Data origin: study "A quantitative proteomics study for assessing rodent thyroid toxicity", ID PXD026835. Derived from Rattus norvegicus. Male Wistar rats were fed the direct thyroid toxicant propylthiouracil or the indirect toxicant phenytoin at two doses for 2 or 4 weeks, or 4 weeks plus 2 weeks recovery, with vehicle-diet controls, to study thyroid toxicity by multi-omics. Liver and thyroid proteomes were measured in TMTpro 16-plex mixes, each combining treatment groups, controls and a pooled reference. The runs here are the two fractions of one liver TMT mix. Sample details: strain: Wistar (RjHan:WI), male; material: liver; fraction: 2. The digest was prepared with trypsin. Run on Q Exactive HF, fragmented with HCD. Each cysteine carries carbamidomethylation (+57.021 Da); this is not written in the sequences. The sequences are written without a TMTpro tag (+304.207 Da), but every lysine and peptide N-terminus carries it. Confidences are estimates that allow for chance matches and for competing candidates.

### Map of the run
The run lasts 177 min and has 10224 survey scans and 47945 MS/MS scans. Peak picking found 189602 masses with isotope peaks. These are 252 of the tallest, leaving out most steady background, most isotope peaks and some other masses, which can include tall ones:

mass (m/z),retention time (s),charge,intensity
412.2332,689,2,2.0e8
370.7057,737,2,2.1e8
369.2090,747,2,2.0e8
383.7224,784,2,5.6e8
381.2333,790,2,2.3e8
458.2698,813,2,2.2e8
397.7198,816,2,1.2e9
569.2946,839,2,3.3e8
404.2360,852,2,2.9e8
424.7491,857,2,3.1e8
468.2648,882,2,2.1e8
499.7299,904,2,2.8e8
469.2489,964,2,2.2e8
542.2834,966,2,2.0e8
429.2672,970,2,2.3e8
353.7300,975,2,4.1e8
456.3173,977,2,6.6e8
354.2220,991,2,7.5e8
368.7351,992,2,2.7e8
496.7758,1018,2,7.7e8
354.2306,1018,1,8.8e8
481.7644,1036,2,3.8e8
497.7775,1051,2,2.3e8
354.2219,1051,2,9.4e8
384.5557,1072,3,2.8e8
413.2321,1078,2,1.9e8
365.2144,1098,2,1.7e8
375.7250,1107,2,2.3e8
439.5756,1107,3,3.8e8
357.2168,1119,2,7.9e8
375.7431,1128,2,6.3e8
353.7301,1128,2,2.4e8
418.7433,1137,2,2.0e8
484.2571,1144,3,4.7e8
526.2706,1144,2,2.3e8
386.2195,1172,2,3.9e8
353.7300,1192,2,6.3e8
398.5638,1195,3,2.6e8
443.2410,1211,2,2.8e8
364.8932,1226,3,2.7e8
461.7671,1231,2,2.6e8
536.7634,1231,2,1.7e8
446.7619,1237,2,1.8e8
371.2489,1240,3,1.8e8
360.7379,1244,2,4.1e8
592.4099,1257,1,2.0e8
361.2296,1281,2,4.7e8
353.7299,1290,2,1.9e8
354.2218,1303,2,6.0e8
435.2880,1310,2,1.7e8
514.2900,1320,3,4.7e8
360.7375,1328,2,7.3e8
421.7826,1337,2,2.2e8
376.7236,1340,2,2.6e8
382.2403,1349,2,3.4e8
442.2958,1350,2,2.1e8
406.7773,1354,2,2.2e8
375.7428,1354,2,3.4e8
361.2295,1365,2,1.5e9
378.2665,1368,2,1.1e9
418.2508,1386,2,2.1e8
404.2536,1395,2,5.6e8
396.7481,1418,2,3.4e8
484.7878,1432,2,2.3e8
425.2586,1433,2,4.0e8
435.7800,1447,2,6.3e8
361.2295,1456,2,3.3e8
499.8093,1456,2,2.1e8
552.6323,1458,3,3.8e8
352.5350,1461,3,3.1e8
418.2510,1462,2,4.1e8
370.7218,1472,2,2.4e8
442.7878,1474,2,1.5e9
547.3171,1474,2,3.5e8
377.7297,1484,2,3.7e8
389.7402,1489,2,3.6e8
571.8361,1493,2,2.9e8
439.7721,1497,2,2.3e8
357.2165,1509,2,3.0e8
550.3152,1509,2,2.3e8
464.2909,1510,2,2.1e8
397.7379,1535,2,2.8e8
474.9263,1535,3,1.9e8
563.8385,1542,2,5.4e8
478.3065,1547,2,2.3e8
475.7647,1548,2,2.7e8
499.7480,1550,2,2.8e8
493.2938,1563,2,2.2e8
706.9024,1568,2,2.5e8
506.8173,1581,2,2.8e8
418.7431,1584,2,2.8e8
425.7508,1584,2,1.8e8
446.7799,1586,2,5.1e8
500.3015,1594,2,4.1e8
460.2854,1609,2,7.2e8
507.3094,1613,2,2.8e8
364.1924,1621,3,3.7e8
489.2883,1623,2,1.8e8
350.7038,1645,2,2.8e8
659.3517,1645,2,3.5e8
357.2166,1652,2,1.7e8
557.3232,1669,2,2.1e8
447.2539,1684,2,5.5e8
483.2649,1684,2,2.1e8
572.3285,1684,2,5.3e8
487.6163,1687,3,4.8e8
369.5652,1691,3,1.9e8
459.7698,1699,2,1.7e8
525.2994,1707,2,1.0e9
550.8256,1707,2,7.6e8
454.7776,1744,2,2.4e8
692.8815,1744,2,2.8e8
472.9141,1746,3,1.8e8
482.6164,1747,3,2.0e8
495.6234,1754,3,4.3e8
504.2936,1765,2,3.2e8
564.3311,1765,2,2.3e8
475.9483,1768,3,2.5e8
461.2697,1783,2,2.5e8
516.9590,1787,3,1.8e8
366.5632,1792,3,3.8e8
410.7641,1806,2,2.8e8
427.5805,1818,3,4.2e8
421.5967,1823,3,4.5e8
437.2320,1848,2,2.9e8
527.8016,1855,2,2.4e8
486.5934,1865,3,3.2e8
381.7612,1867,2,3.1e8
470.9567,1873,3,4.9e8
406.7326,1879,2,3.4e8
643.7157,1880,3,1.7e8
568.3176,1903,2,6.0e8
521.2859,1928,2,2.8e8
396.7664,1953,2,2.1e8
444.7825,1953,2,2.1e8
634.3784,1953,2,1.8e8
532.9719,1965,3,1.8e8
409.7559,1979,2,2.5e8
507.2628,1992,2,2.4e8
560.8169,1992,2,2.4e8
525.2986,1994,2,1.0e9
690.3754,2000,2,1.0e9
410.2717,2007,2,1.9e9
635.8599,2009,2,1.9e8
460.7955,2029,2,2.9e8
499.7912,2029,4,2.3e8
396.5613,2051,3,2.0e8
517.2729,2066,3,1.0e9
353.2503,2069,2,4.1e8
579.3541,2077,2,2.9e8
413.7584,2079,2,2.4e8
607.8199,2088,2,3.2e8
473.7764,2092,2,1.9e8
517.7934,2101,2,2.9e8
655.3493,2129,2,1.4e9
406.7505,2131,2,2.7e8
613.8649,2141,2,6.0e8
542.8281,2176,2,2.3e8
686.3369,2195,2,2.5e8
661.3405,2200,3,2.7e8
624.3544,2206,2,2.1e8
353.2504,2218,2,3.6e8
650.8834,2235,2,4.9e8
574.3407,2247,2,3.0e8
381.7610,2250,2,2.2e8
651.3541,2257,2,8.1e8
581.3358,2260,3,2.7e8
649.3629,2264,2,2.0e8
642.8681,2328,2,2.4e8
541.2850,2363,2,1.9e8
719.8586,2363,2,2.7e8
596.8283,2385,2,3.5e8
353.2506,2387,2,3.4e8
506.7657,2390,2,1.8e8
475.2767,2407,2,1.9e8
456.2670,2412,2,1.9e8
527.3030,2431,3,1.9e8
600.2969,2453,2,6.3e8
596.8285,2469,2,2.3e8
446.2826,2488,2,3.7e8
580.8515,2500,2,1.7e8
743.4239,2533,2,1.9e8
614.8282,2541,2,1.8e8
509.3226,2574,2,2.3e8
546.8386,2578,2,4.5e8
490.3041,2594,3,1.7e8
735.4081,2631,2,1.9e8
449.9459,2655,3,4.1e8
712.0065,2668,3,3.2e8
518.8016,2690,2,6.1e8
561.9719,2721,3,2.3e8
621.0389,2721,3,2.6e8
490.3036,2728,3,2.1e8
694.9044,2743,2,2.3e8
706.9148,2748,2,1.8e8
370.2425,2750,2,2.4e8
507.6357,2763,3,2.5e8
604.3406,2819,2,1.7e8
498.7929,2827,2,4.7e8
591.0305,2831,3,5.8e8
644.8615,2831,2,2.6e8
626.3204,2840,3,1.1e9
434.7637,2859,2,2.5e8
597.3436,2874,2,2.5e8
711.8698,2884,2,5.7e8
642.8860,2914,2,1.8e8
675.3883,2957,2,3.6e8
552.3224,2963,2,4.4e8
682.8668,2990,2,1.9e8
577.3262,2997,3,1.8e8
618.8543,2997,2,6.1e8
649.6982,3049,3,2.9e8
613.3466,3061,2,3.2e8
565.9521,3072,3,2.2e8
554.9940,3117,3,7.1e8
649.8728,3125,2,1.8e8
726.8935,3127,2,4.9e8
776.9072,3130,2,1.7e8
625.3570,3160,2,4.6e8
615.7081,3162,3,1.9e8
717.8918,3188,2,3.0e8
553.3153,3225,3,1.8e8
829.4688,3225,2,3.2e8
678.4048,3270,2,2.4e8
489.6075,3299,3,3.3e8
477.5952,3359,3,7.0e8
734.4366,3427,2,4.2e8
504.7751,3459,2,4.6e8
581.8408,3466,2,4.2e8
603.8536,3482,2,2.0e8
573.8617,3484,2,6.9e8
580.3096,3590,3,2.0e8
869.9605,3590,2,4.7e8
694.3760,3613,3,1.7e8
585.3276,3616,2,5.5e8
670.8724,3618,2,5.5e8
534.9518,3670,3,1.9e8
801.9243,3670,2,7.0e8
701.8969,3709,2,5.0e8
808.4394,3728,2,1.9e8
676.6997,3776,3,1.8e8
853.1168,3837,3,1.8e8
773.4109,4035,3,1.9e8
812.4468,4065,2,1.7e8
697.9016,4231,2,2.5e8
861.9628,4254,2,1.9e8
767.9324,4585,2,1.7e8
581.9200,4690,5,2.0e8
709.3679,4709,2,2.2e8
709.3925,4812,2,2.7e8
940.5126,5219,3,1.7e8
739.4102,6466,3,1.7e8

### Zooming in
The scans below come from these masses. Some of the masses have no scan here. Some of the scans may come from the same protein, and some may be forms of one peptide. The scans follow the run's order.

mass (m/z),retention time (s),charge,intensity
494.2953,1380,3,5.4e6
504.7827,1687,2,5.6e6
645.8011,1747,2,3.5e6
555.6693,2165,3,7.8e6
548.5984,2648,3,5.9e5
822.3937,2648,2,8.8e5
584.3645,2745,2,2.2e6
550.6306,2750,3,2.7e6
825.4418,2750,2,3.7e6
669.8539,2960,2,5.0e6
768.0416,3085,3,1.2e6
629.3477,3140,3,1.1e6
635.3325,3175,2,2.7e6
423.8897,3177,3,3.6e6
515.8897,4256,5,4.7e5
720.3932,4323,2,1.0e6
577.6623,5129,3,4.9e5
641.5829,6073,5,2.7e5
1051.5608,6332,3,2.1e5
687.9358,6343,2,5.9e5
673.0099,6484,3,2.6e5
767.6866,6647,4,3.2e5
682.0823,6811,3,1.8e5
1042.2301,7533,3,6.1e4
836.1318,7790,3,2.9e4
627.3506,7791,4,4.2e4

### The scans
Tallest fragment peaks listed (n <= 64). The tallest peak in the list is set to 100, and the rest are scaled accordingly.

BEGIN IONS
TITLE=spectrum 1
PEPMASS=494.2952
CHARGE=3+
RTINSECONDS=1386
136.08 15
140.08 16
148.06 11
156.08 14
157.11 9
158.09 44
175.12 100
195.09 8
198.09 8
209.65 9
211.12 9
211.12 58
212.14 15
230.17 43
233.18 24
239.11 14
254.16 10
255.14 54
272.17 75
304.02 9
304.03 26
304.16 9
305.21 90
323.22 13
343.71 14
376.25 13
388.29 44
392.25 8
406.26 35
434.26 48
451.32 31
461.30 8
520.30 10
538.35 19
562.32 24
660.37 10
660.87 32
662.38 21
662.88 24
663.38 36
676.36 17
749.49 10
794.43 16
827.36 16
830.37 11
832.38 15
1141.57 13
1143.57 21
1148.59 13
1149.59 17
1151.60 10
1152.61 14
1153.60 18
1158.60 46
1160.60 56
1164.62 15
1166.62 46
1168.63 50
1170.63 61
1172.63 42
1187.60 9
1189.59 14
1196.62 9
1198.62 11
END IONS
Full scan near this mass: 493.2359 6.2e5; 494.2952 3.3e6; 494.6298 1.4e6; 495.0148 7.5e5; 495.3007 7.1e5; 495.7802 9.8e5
Assignment: EQNTKPR
P(correct): 98%
Source protein: ATP-binding cassette, subfamily G (WHITE), member 3 (Gbp6, A0A8I6A6V0)
Identified fragments: 157.11 y1-H2O, 158.09 y1-NH3, 175.12 y1, 254.16 y2-H2O, 255.14 y2-NH3, 272.17 y2, 305.21 intact tag, 406.26 a1, 434.26 b1, 562.32 b2, 676.36 b3

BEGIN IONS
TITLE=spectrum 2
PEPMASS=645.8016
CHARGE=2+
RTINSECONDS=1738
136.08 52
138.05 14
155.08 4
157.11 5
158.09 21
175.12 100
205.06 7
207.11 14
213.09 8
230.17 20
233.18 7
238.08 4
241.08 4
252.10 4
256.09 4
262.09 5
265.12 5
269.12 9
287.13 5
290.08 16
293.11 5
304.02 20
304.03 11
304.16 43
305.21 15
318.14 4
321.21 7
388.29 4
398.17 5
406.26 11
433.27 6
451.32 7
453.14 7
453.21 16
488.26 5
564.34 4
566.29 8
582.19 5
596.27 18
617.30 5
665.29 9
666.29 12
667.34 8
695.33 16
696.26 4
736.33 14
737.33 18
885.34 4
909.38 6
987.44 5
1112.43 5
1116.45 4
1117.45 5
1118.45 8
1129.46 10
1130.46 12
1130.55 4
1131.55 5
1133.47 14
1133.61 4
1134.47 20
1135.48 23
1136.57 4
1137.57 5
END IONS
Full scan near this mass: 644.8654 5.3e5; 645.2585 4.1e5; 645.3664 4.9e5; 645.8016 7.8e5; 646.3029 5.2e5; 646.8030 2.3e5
Assignment: TCEYEER
P(correct): 95%
Source protein: PHD finger protein 11 (Phf11, Q5I0E2)
Identified fragments: 136.08 imm(Y), 157.11 y1-H2O, 158.09 y1-NH3, 175.12 y1, 287.13 y2-NH3, 304.16 y2, 305.21 intact tag, 406.26 b1, 453.14 int CEY, 566.29 b2, 582.19 int CEYE, 596.27 y4, 667.34 a3, 695.33 b3, 885.34 y6, 987.44 b5

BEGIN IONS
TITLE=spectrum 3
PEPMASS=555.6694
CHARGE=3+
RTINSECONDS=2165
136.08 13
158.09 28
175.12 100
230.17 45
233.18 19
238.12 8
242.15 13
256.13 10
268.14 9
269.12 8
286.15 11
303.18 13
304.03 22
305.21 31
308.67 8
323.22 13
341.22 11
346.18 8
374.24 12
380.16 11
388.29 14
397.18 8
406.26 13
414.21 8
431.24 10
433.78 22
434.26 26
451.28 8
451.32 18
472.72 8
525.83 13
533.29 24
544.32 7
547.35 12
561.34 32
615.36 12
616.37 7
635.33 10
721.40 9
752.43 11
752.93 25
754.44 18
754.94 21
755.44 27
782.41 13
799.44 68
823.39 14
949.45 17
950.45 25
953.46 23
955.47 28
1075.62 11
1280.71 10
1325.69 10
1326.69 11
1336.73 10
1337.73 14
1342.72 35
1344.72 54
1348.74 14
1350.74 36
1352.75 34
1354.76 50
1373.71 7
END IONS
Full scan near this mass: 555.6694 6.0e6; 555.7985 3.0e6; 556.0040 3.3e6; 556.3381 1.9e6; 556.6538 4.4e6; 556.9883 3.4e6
Assignment: EKPSAIQQR
P(correct): 99%
Source protein: Eukaryotic initiation factor 4A-II (Eif4a2, Q5RKI1) (or a close relative)
Identified fragments: 158.09 y1-NH3, 175.12 y1, 238.12 int PSA-H2O, 256.13 int PSA, 286.15 y2-NH3, 303.18 y2, 305.21 intact tag, 406.26 a1, 414.21 y3-NH3, 431.24 y3, 433.78 b2^2, 434.26 b1, 525.83 b4^2, 544.32 y4, 561.34 b5^2, 615.36 y5, 616.37 y8^2, 782.41 y7-NH3, 799.44 y7

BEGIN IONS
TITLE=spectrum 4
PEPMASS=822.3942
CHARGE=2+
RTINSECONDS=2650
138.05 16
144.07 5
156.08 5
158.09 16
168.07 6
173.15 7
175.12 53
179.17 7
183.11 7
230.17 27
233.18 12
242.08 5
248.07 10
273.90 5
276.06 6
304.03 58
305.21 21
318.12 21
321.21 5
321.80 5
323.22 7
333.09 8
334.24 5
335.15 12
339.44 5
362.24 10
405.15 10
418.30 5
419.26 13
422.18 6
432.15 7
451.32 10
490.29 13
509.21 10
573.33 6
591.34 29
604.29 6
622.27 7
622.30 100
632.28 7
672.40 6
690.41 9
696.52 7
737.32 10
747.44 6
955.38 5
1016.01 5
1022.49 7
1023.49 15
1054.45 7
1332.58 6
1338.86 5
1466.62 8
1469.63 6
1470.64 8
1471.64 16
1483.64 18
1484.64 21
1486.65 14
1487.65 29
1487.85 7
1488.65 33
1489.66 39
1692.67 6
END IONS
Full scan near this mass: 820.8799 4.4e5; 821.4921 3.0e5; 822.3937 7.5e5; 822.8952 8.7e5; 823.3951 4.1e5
Assignment: GGATVGCDLSSCR
P(correct): 99%
Source protein: PHD finger protein 11 (Phf11, Q5I0E2)
Identified fragments: 158.09 y1-NH3, 175.12 y1, 305.21 intact tag, 318.12 y2-NH3, 333.09 int GCD, 334.24 a1, 335.15 y2, 362.24 b1, 405.15 y3-NH3, 419.26 b2, 422.18 y3, 432.15 int VGCD, 490.29 b3, 509.21 y4, 573.33 b4-H2O, 591.34 b4, 604.29 y5-H2O, 622.30 y5, 672.40 b5-H2O, 690.41 b5, 737.32 y6, 747.44 b6, 1022.49 b8

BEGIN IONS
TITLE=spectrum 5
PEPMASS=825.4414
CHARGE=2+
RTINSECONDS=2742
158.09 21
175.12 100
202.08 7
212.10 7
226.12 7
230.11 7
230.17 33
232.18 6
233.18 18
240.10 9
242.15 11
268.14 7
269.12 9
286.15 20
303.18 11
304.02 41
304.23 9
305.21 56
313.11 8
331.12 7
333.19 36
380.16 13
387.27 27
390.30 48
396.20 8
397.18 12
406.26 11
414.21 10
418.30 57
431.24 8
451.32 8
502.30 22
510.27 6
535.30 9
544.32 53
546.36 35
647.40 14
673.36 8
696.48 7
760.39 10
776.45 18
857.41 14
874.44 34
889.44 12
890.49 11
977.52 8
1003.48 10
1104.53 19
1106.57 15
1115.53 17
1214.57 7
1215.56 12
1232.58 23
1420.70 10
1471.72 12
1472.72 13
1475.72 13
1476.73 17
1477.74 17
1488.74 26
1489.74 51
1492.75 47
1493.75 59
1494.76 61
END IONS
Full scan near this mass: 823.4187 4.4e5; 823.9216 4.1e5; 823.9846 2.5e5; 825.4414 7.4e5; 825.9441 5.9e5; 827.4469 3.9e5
Assignment: LQTENSELQQR
P(correct): 99%
Source protein: General vesicular transport factor p115 (Uso1, P41542)
Identified fragments: 158.09 y1-NH3, 175.12 y1, 202.08 int NS, 212.10 int QT-H2O, 230.11 int QT, 242.15 int LQ, 286.15 y2-NH3, 303.18 y2, 305.21 intact tag, 313.11 int ENS-H2O, 331.12 int ENS, 390.30 a1, 414.21 y3-NH3, 418.30 b1, 431.24 y3, 544.32 y4, 546.36 b2, 647.40 b3, 673.36 y5, 760.39 y6, 776.45 b4, 857.41 y7-NH3, 874.44 y7, 890.49 b5, 977.52 b6, 1003.48 y8, 1104.53 y9, 1106.57 b7, 1214.57 y10-H2O, 1215.56 y10-NH3, 1232.58 y10

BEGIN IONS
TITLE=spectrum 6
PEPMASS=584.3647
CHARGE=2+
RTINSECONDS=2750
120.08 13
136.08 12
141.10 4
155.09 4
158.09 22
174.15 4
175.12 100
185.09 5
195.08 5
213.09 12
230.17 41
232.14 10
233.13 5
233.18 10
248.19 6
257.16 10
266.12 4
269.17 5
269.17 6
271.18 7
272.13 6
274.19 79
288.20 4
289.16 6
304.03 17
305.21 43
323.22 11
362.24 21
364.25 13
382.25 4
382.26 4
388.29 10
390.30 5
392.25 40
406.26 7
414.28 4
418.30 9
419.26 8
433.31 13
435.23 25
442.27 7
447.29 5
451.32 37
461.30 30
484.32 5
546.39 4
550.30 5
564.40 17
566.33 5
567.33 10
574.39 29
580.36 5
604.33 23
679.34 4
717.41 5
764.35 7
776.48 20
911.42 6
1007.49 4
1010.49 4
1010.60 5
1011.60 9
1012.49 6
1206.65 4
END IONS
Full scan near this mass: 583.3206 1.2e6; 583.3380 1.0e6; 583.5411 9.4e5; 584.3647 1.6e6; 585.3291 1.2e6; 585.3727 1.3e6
Assignment: unidentified

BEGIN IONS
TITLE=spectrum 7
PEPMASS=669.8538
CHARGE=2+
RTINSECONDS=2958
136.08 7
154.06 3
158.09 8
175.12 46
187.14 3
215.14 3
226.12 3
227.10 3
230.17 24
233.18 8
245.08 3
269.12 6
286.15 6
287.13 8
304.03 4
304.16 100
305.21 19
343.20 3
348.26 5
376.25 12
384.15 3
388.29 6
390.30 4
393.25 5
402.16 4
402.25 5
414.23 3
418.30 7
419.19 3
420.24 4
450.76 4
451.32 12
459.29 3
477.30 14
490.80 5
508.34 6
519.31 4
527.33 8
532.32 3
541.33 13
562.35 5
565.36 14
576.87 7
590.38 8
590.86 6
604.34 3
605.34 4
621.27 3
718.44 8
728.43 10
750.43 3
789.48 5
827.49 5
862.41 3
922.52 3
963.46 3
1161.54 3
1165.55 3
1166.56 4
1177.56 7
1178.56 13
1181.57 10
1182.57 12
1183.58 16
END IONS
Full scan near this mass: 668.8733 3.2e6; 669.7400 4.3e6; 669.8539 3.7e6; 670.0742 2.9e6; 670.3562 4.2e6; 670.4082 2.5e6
Assignment: ATLQAMDER
P(correct): 99%
Source protein: Kynurenine--oxoglutarate transaminase 1 (Kyat1, Q08415)
Identified fragments: 158.09 y1-NH3, 175.12 y1, 187.14 int TL-CO, 215.14 int TL, 245.08 int DE, 286.15 y2-H2O, 287.13 y2-NH3, 304.16 y2, 305.21 intact tag, 343.20 int TLQ, 348.26 a1, 376.25 b1, 402.16 y3-NH3, 414.23 int TLQA, 419.19 y3, 459.29 b2-H2O, 477.30 b2, 590.38 b3, 621.27 y5, 718.44 b4, 789.48 b5, 862.41 y7, 963.46 y8

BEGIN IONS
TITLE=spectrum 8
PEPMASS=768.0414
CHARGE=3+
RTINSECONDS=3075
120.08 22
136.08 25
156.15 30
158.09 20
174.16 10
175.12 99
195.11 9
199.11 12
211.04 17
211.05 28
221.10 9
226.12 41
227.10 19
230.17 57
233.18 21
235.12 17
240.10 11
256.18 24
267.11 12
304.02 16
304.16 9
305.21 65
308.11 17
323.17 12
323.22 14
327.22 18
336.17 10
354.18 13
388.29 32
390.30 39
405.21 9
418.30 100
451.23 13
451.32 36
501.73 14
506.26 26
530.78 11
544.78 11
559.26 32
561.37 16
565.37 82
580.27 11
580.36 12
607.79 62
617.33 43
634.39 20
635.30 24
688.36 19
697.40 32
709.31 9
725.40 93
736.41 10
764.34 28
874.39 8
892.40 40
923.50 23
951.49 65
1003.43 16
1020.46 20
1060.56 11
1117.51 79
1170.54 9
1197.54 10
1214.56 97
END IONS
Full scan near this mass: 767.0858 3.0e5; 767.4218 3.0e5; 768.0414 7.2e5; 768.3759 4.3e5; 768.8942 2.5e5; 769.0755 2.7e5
Assignment: IFCPEHPPQQEETTER
P(correct): 99%
Source protein: PHD finger protein 11 (Phf11, Q5I0E2)
Identified fragments: 120.08 imm(F), 158.09 y1-NH3, 175.12 y1, 195.11 int PP, 199.11 int PE-CO, 226.12 int PQ, 227.10 int PE, 235.12 int HP, 267.11 int EH, 304.16 y2, 305.21 intact tag, 308.11 int FC, 323.17 int PPQ, 354.18 int PQQ, 390.30 a1, 405.21 y3, 418.30 b1, 451.23 int PPQQ, 501.73 y8-H2O^2, 506.26 y4, 544.78 b6^2, 559.26 y9^2, 565.37 b2, 580.27 int PPQQE, 607.79 y10^2, 635.30 y5, 697.40 a3, 709.31 int PPQQEE, 725.40 b3, 764.34 y6, 874.39 y7-H2O, 892.40 y7, 923.50 a5, 951.49 b5, 1003.43 y8-NH3, 1020.46 y8, 1117.51 y9, 1197.54 y10-NH3, 1214.56 y10

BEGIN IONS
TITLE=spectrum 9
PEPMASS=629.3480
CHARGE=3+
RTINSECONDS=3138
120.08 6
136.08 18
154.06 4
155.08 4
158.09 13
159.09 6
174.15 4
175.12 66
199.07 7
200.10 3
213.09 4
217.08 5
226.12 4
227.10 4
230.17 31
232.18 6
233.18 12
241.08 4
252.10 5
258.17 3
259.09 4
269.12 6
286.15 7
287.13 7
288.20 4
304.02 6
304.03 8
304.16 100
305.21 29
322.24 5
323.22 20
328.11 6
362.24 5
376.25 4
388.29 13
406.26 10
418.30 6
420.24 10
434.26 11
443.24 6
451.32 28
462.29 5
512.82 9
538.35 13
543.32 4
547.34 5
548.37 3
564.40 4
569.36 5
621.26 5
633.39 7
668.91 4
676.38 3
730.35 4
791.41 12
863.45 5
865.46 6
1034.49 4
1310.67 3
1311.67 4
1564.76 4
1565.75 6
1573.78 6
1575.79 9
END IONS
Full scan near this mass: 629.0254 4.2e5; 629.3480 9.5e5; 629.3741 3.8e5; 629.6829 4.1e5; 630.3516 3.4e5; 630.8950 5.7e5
Against scan 7, the neutral mass is about 547.33 Da heavier. Shared peaks include that scan's y1, y2 and y5.
Assignment: DKATLQAMDER
P(correct): 99%
Source protein: Kynurenine--oxoglutarate transaminase 1 (Kyat1, Q08415)
Identified fragments: 158.09 y1-NH3, 175.12 y1, 286.15 y2-H2O, 287.13 y2-NH3, 304.16 y2, 305.21 intact tag, 420.24 b1, 462.29 b3^2, 512.82 b4^2, 569.36 b5^2, 621.26 y5, 633.39 b6^2, 668.91 b7^2, 1034.49 y9

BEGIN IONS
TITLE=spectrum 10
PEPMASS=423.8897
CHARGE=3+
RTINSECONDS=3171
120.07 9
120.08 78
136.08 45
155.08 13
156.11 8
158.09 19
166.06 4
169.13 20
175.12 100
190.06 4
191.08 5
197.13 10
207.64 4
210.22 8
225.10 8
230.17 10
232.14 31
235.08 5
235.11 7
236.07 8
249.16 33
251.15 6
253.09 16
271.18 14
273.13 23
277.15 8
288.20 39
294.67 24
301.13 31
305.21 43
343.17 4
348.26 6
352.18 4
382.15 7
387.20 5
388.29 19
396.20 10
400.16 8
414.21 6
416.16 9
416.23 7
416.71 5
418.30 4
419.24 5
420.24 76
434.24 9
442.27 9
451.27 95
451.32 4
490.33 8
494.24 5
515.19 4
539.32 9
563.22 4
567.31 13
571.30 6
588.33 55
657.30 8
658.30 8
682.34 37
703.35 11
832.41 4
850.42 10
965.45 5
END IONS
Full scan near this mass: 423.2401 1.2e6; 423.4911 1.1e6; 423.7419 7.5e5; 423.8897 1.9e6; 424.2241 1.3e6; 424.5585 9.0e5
Assignment: DFDHYIR
P(correct): 99%
Source protein: Kynurenine--oxoglutarate transaminase 1 (Kyat1, Q08415)
Identified fragments: 120.08 imm(F), 136.08 imm(Y), 158.09 y1-NH3, 175.12 y1, 225.10 int DH-CO, 249.16 int YI-CO, 253.09 int DH, 271.18 y2-NH3, 273.13 int HY-CO, 277.15 int YI, 288.20 y2, 294.67 y4^2, 301.13 int HY, 305.21 intact tag, 343.17 y5-H2O^2, 352.18 y5^2, 400.16 int FDH, 414.21 int HYI, 416.16 int DHY, 416.71 y6-H2O^2, 420.24 b1, 434.24 y3-NH3, 451.27 y3, 539.32 a2, 563.22 int FDHY, 567.31 b2, 571.30 y4-NH3, 588.33 y4, 682.34 b3, 703.35 y5, 832.41 y6-H2O, 850.42 y6

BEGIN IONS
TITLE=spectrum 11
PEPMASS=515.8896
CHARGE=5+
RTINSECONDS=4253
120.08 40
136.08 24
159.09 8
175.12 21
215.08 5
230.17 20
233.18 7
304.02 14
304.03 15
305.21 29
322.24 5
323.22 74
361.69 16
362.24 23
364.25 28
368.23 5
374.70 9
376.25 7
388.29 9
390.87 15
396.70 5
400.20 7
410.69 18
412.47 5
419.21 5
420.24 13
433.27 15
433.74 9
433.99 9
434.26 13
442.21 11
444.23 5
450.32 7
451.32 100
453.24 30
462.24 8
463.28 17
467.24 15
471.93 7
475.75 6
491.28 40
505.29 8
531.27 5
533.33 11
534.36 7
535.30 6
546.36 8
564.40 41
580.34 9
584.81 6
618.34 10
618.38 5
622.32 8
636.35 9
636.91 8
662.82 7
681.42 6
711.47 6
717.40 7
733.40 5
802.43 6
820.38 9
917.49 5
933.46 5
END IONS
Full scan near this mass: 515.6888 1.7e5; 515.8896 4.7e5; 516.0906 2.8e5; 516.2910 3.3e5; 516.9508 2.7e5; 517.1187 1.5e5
Assignment: not identified

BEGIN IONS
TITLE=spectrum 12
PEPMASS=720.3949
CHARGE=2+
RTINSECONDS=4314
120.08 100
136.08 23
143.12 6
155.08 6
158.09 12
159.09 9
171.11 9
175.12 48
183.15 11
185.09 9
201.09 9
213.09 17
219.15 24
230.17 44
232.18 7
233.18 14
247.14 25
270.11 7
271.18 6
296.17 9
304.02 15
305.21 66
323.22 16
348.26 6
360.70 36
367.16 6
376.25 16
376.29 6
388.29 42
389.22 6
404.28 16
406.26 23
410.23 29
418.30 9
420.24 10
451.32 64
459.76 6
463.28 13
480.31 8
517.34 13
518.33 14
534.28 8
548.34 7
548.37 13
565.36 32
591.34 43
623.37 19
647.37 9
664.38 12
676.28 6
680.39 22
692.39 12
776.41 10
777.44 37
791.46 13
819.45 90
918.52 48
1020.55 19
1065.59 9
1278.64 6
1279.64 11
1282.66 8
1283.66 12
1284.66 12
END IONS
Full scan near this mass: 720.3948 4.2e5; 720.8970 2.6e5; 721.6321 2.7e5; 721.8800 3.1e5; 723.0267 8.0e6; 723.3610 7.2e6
Assignment: DNLEFSAALR
P(correct): 60%
Source protein: ATP-binding cassette, subfamily G (WHITE), member 3 (Gbp6, A0A8I6A6V0), if the peptide is right
Identified fragments: 120.08 imm(F), 158.09 y1-NH3, 175.12 y1, 271.18 y2-NH3, 305.21 intact tag, 420.24 b1, 534.28 b2, 647.37 b3, 664.38 y6, 776.41 b4, 1020.55 y9

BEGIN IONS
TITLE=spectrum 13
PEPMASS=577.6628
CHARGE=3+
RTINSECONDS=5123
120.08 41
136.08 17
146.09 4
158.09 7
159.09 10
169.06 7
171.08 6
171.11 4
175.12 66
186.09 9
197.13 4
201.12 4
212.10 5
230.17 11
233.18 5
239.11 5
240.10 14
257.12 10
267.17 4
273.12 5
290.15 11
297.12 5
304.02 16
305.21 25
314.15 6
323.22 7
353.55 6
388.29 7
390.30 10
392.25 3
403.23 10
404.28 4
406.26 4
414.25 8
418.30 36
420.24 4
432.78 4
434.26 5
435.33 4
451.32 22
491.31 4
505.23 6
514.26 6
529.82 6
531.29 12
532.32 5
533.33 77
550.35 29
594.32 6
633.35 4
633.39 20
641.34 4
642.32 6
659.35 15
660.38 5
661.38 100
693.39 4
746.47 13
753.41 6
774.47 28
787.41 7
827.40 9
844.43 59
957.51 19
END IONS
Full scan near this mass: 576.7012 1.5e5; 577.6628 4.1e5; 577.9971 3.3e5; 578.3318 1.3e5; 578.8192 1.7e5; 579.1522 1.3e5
Assignment: LDQLLGQQQLDR
P(correct): 70%
Other contenders: LDQILGQQQLDR 30%
Source protein: ATP-binding cassette, subfamily G (WHITE), member 3 (Gbp6, A0A8I6A6V0)
Identified fragments for the leading candidate: 158.09 y1-NH3, 171.11 int LG, 175.12 y1, 186.09 int GQ, 257.12 int QQ, 273.12 y2-NH3, 290.15 y2, 305.21 intact tag, 314.15 int GQQ, 390.30 a1, 403.23 y3, 418.30 b1, 514.26 y4-NH3, 531.29 y4, 533.33 b2, 633.39 a3, 641.34 y5-H2O, 642.32 y5-NH3, 659.35 y5, 661.38 b3, 746.47 a4, 774.47 b4, 787.41 y6, 827.40 y7-NH3, 844.43 y7, 957.51 y8

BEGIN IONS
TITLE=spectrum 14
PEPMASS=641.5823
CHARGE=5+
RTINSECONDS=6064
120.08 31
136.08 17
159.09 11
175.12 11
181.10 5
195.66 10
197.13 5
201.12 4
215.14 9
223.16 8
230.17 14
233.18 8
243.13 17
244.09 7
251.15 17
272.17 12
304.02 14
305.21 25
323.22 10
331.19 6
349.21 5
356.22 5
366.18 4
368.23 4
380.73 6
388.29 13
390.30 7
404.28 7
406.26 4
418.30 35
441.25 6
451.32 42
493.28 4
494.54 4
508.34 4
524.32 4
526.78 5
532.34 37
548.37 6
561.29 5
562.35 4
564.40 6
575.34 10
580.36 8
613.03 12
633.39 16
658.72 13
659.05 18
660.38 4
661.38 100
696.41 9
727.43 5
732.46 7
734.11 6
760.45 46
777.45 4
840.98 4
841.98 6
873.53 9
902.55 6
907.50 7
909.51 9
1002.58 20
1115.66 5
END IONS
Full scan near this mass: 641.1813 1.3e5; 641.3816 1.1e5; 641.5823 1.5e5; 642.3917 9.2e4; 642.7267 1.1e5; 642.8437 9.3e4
Assignment: INEVLELLHLDEKQNTKPR at M+2
P(correct): 60%
Other contenders: INEVLELLHLDKEQNTKPR at M+2 30%
Identified fragments for the leading candidate: 175.12 y1, 215.14 int LE-CO, 223.16 int LH-CO, 243.13 int LE, 244.09 int NE, 251.15 int LH, 272.17 y2, 305.21 intact tag, 356.22 int LEL, 366.18 int HLD, 390.30 a1, 418.30 b1, 493.28 int ELLH, 524.32 y6^2, 532.34 b2, 562.35 int EK, 575.34 y9^3, 613.03 y10^3, 633.39 a3, 658.72 y11^3, 659.05 y11^3+i, 661.38 b3, 696.41 y12^3, 732.46 a4, 734.11 y13^3, 760.45 b4, 873.53 b5, 1002.58 b6, 1115.66 b7

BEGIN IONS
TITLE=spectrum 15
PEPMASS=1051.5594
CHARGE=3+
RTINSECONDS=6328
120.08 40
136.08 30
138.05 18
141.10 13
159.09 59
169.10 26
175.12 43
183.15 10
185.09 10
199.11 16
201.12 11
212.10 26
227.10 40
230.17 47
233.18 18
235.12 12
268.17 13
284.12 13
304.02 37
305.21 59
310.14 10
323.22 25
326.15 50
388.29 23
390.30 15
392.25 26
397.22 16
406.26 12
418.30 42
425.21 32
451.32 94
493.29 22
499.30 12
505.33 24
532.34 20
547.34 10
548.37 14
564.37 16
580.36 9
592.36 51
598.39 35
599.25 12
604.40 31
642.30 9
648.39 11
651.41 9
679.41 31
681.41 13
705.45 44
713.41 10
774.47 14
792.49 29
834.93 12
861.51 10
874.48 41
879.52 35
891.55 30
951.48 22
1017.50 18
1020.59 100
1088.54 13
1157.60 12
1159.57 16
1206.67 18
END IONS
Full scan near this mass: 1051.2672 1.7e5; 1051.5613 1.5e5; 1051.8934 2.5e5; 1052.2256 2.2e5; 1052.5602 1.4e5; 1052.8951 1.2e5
Assignment: STVLSLDWHPNNVLLAAGSCDFK
P(correct): 99%
Source protein: Actin-related protein 2/3 complex subunit 1B (Arpc1b, O88656) (or a close relative)
Identified fragments: 120.08 imm(F), 159.09 imm(W), 305.21 intact tag, 326.15 int PNN, 392.25 b1, 425.21 int PNNV, 451.32 y1, 493.29 b2, 564.37 a3, 592.36 b3, 598.39 y2, 705.45 b4, 713.41 y3, 774.47 b5-H2O, 834.93 b12^2, 1017.50 y6, 1020.59 b7, 1088.54 y7, 1159.57 y8, 1206.67 b8

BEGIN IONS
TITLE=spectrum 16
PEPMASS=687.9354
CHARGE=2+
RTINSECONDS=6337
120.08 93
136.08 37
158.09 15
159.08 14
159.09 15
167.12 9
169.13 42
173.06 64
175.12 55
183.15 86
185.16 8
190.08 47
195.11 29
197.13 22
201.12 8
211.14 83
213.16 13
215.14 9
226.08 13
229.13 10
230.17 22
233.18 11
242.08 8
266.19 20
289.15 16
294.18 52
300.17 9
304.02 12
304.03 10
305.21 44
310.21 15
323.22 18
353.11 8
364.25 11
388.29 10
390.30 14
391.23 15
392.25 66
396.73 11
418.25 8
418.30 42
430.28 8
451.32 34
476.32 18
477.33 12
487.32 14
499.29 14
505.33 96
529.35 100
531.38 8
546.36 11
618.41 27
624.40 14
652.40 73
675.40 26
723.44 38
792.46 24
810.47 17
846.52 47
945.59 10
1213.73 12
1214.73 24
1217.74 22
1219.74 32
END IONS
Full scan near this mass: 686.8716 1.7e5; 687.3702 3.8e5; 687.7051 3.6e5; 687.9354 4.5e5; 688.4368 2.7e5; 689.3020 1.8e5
Assignment: SLLLDVLAAR
P(correct): 99%
Source protein: ATP-binding cassette, subfamily G (WHITE), member 3 (Gbp6, A0A8I6A6V0)
Identified fragments: 158.09 y1-NH3, 175.12 y1, 229.13 y2-NH3, 300.17 y3-NH3, 305.21 intact tag, 364.25 a1, 392.25 b1, 430.28 y4, 477.33 a2, 487.32 b2-H2O, 505.33 b2, 529.35 y5, 618.41 b3, 846.52 b5, 945.59 b6

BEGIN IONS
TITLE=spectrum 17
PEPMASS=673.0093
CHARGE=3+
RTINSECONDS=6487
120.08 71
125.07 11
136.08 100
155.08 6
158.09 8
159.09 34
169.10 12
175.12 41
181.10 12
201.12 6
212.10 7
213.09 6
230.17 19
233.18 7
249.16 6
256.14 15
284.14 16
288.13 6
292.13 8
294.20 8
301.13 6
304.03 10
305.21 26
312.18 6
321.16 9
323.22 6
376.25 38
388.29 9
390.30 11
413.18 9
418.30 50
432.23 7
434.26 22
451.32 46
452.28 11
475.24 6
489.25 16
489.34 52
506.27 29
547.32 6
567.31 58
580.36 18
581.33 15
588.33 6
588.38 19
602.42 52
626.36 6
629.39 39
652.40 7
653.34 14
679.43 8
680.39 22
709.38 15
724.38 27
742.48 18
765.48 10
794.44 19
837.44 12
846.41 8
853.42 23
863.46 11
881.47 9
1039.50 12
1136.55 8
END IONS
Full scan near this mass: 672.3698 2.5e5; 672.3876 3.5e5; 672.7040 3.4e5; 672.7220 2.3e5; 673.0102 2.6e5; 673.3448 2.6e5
Assignment: FDLNSPWEAFPAYR
P(correct): 99%
Source protein: NADH dehydrogenase [ubiquinone] iron-sulfur protein 3, mitochondrial (Ndufs3, D3ZG43)
Identified fragments: 120.08 imm(F), 136.08 imm(Y), 158.09 y1-NH3, 159.09 imm(W), 169.10 int PA, 175.12 y1, 256.14 int PW-CO, 284.14 int PW, 305.21 intact tag, 321.16 y2-NH3, 413.18 int PWE, 452.28 b1, 489.25 y4-NH3, 506.27 y4, 567.31 b2, 652.40 a3, 653.34 y5, 680.39 b3, 724.38 y6, 794.44 b4, 853.42 y7, 863.46 b5-H2O, 881.47 b5, 1039.50 y8, 1136.55 y9

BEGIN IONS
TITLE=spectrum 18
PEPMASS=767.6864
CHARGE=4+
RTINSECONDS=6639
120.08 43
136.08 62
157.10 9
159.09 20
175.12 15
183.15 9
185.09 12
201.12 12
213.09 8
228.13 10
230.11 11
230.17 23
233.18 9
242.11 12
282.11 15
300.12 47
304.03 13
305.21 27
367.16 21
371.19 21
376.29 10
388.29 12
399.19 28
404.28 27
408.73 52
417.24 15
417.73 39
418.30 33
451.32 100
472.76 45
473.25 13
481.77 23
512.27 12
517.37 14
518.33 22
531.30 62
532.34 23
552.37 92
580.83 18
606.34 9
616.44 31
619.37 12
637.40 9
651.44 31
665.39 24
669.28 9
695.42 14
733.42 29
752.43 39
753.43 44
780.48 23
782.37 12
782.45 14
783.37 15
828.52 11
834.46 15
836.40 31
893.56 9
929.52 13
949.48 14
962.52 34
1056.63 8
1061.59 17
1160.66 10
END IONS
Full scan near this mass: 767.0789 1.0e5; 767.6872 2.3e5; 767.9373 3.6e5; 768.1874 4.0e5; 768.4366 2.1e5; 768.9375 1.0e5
Assignment: LNSNTQVVLLSATMPSDVLEVTK
P(correct): 99%
Source protein: a variant or close relative of Eukaryotic initiation factor 4A-II (Eif4a2, Q5RKI1)
Identified fragments: 282.11 int PSD-H2O, 300.12 int PSD, 305.21 intact tag, 399.19 int PSDV, 418.30 b1, 451.32 y1, 512.27 int PSDVL, 532.34 b2, 552.37 y2, 619.37 b3, 651.44 y3, 733.42 b4, 780.48 y4, 834.46 b5, 893.56 y5, 962.52 b6, 1061.59 b7, 1160.66 b8

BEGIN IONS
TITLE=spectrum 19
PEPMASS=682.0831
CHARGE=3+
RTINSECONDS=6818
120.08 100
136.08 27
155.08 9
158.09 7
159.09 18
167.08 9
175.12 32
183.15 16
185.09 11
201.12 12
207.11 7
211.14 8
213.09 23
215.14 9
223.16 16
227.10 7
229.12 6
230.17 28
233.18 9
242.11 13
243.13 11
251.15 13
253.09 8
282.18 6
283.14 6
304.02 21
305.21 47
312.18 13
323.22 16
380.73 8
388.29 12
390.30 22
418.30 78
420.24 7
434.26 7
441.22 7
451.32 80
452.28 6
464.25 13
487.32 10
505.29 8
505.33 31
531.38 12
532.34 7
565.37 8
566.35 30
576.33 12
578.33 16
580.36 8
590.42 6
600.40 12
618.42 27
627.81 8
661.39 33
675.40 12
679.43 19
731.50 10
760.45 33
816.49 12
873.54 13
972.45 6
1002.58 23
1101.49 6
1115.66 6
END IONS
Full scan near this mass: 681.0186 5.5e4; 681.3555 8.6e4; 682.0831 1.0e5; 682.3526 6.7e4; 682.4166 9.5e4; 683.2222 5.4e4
Assignment: INEVLELLHLDK
P(correct): 99%
Source protein: ATP-binding cassette, subfamily G (WHITE), member 3 (Gbp6, A0A8I6A6V0)
Identified fragments: 305.21 intact tag, 390.30 a1, 418.30 b1, 451.32 y1, 532.34 b2, 566.35 y2, 661.39 b3, 679.43 y3, 760.45 b4, 816.49 y4, 873.54 b5, 1002.58 b6, 1115.66 b7

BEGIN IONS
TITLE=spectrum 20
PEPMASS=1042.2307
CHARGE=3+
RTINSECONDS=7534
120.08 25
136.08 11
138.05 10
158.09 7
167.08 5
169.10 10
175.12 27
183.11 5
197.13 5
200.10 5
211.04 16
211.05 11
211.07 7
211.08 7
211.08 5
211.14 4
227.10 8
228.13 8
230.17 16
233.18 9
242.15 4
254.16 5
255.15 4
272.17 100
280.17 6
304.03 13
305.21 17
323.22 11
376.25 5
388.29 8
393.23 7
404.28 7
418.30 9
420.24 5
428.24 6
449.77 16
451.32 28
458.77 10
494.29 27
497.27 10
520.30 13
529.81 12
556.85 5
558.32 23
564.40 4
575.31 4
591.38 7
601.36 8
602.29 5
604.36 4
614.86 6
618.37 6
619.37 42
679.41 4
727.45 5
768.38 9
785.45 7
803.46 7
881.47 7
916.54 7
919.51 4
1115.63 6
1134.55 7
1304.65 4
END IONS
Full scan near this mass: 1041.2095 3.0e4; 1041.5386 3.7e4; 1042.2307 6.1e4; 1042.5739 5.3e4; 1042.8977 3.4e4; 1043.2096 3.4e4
Assignment: AGSVPSLAAGLFFGGLAGLGAYQLSQDPR
P(correct): 90%
Source protein: Transmembrane protein 14C (Tmem14c, Q924P2)
Identified fragments: 120.08 imm(F), 136.08 imm(Y), 158.09 y1-NH3, 175.12 y1, 197.13 int VP, 200.10 int AAG, 228.13 int GGL, 242.15 int QL, 254.16 y2-H2O, 255.15 y2-NH3, 272.17 y2, 305.21 intact tag, 376.25 b1, 497.27 int PSLAAG, 520.30 b3, 591.38 a4, 601.36 b4-H2O, 602.29 y5, 619.37 b4, 785.45 b6-H2O, 803.46 b6, 916.54 b7, 1115.63 b10, 1134.55 y10, 1304.65 y12

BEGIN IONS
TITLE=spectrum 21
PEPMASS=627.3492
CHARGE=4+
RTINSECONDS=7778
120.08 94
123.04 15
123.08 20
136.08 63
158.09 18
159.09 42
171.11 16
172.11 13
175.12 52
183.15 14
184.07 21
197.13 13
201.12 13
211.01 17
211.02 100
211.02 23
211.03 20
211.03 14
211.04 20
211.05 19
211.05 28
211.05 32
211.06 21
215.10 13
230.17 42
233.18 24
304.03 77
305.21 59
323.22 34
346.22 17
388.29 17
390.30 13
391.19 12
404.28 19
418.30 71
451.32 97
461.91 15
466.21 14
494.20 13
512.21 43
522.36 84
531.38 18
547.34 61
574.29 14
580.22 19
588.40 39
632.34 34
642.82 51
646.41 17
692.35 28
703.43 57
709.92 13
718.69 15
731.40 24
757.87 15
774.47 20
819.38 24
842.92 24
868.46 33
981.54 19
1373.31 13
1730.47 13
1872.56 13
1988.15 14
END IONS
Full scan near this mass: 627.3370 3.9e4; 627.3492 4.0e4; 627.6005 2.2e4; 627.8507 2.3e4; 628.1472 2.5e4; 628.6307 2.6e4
Assignment: LEVGIQAMEHLIHVLQTDR
P(correct): 99%
Source protein: General vesicular transport factor p115 (Uso1, P41542)
Identified fragments: 158.09 y1-NH3, 175.12 y1, 305.21 intact tag, 390.30 a1, 391.19 y3, 418.30 b1, 547.34 b2, 632.34 y5, 646.41 b3, 703.43 b4, 731.40 y6, 868.46 y7, 981.54 y8

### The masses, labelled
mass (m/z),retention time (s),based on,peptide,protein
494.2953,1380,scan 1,EQNTKPR,Gbp6
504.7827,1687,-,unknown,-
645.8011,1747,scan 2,TCEYEER,Phf11
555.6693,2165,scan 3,EKPSAIQQR,Eif4a2 (or a close relative)
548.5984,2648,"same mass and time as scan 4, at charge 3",GGATVGCDLSSCR,Phf11
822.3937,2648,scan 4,GGATVGCDLSSCR,Phf11
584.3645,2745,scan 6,unknown,-
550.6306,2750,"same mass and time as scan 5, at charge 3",LQTENSELQQR,Uso1
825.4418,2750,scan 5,LQTENSELQQR,Uso1
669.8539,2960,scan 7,ATLQAMDER,Kyat1
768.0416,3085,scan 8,IFCPEHPPQQEETTER,Phf11
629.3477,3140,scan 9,DKATLQAMDER,Kyat1
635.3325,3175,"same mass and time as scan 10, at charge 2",DFDHYIR,Kyat1
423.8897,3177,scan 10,DFDHYIR,Kyat1
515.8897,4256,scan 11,unknown,-
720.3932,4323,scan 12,DNLEFSAALR (uncertain),"Gbp6, if the peptide is right"
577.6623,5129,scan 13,LDQLLGQQQLDR (I or L uncertain),Gbp6
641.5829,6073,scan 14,INEVLELLHLDEKQNTKPR at M+2 (uncertain),-
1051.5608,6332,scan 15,STVLSLDWHPNNVLLAAGSCDFK,Arpc1b (or a close relative)
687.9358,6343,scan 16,SLLLDVLAAR,Gbp6
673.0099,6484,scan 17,FDLNSPWEAFPAYR,Ndufs3
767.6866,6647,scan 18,LNSNTQVVLLSATMPSDVLEVTK,a variant or close relative of Eif4a2
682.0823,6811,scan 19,INEVLELLHLDK,Gbp6
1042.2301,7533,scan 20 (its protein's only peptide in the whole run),AGSVPSLAAGLFFGGLAGLGAYQLSQDPR,Tmem14c (rests on one peptide)
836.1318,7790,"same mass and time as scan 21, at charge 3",LEVGIQAMEHLIHVLQTDR,Uso1
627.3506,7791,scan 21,LEVGIQAMEHLIHVLQTDR,Uso1

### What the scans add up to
- Scans 1, 13, 16 and 19: 4 peptides of ATP-binding cassette, subfamily G (WHITE), member 3 (Gbp6, A0A8I6A6V0). These scans cover residues 87-96, 161-179 and 339-350 of its 658 residues. Scan 12 may belong here too.
- Scans 2, 4 and 8: 3 peptides of PHD finger protein 11 (Phf11, Q5I0E2). These scans cover residues 99-111, 137-152 and 269-275 of its 336 residues.
- Scans 3 and 18: 2 peptides of Eukaryotic initiation factor 4A-II (Eif4a2, Q5RKI1) or of its close relatives.
- Scans 5 and 21: 2 peptides of General vesicular transport factor p115 (Uso1, P41542). These scans cover residues 55-73 and 811-821 of its 959 residues.
- Scans 7, 9 and 10: 3 peptides of Kynurenine--oxoglutarate transaminase 1 (Kyat1, Q08415). These scans cover residues 392-398 and 404-414 of its 423 residues.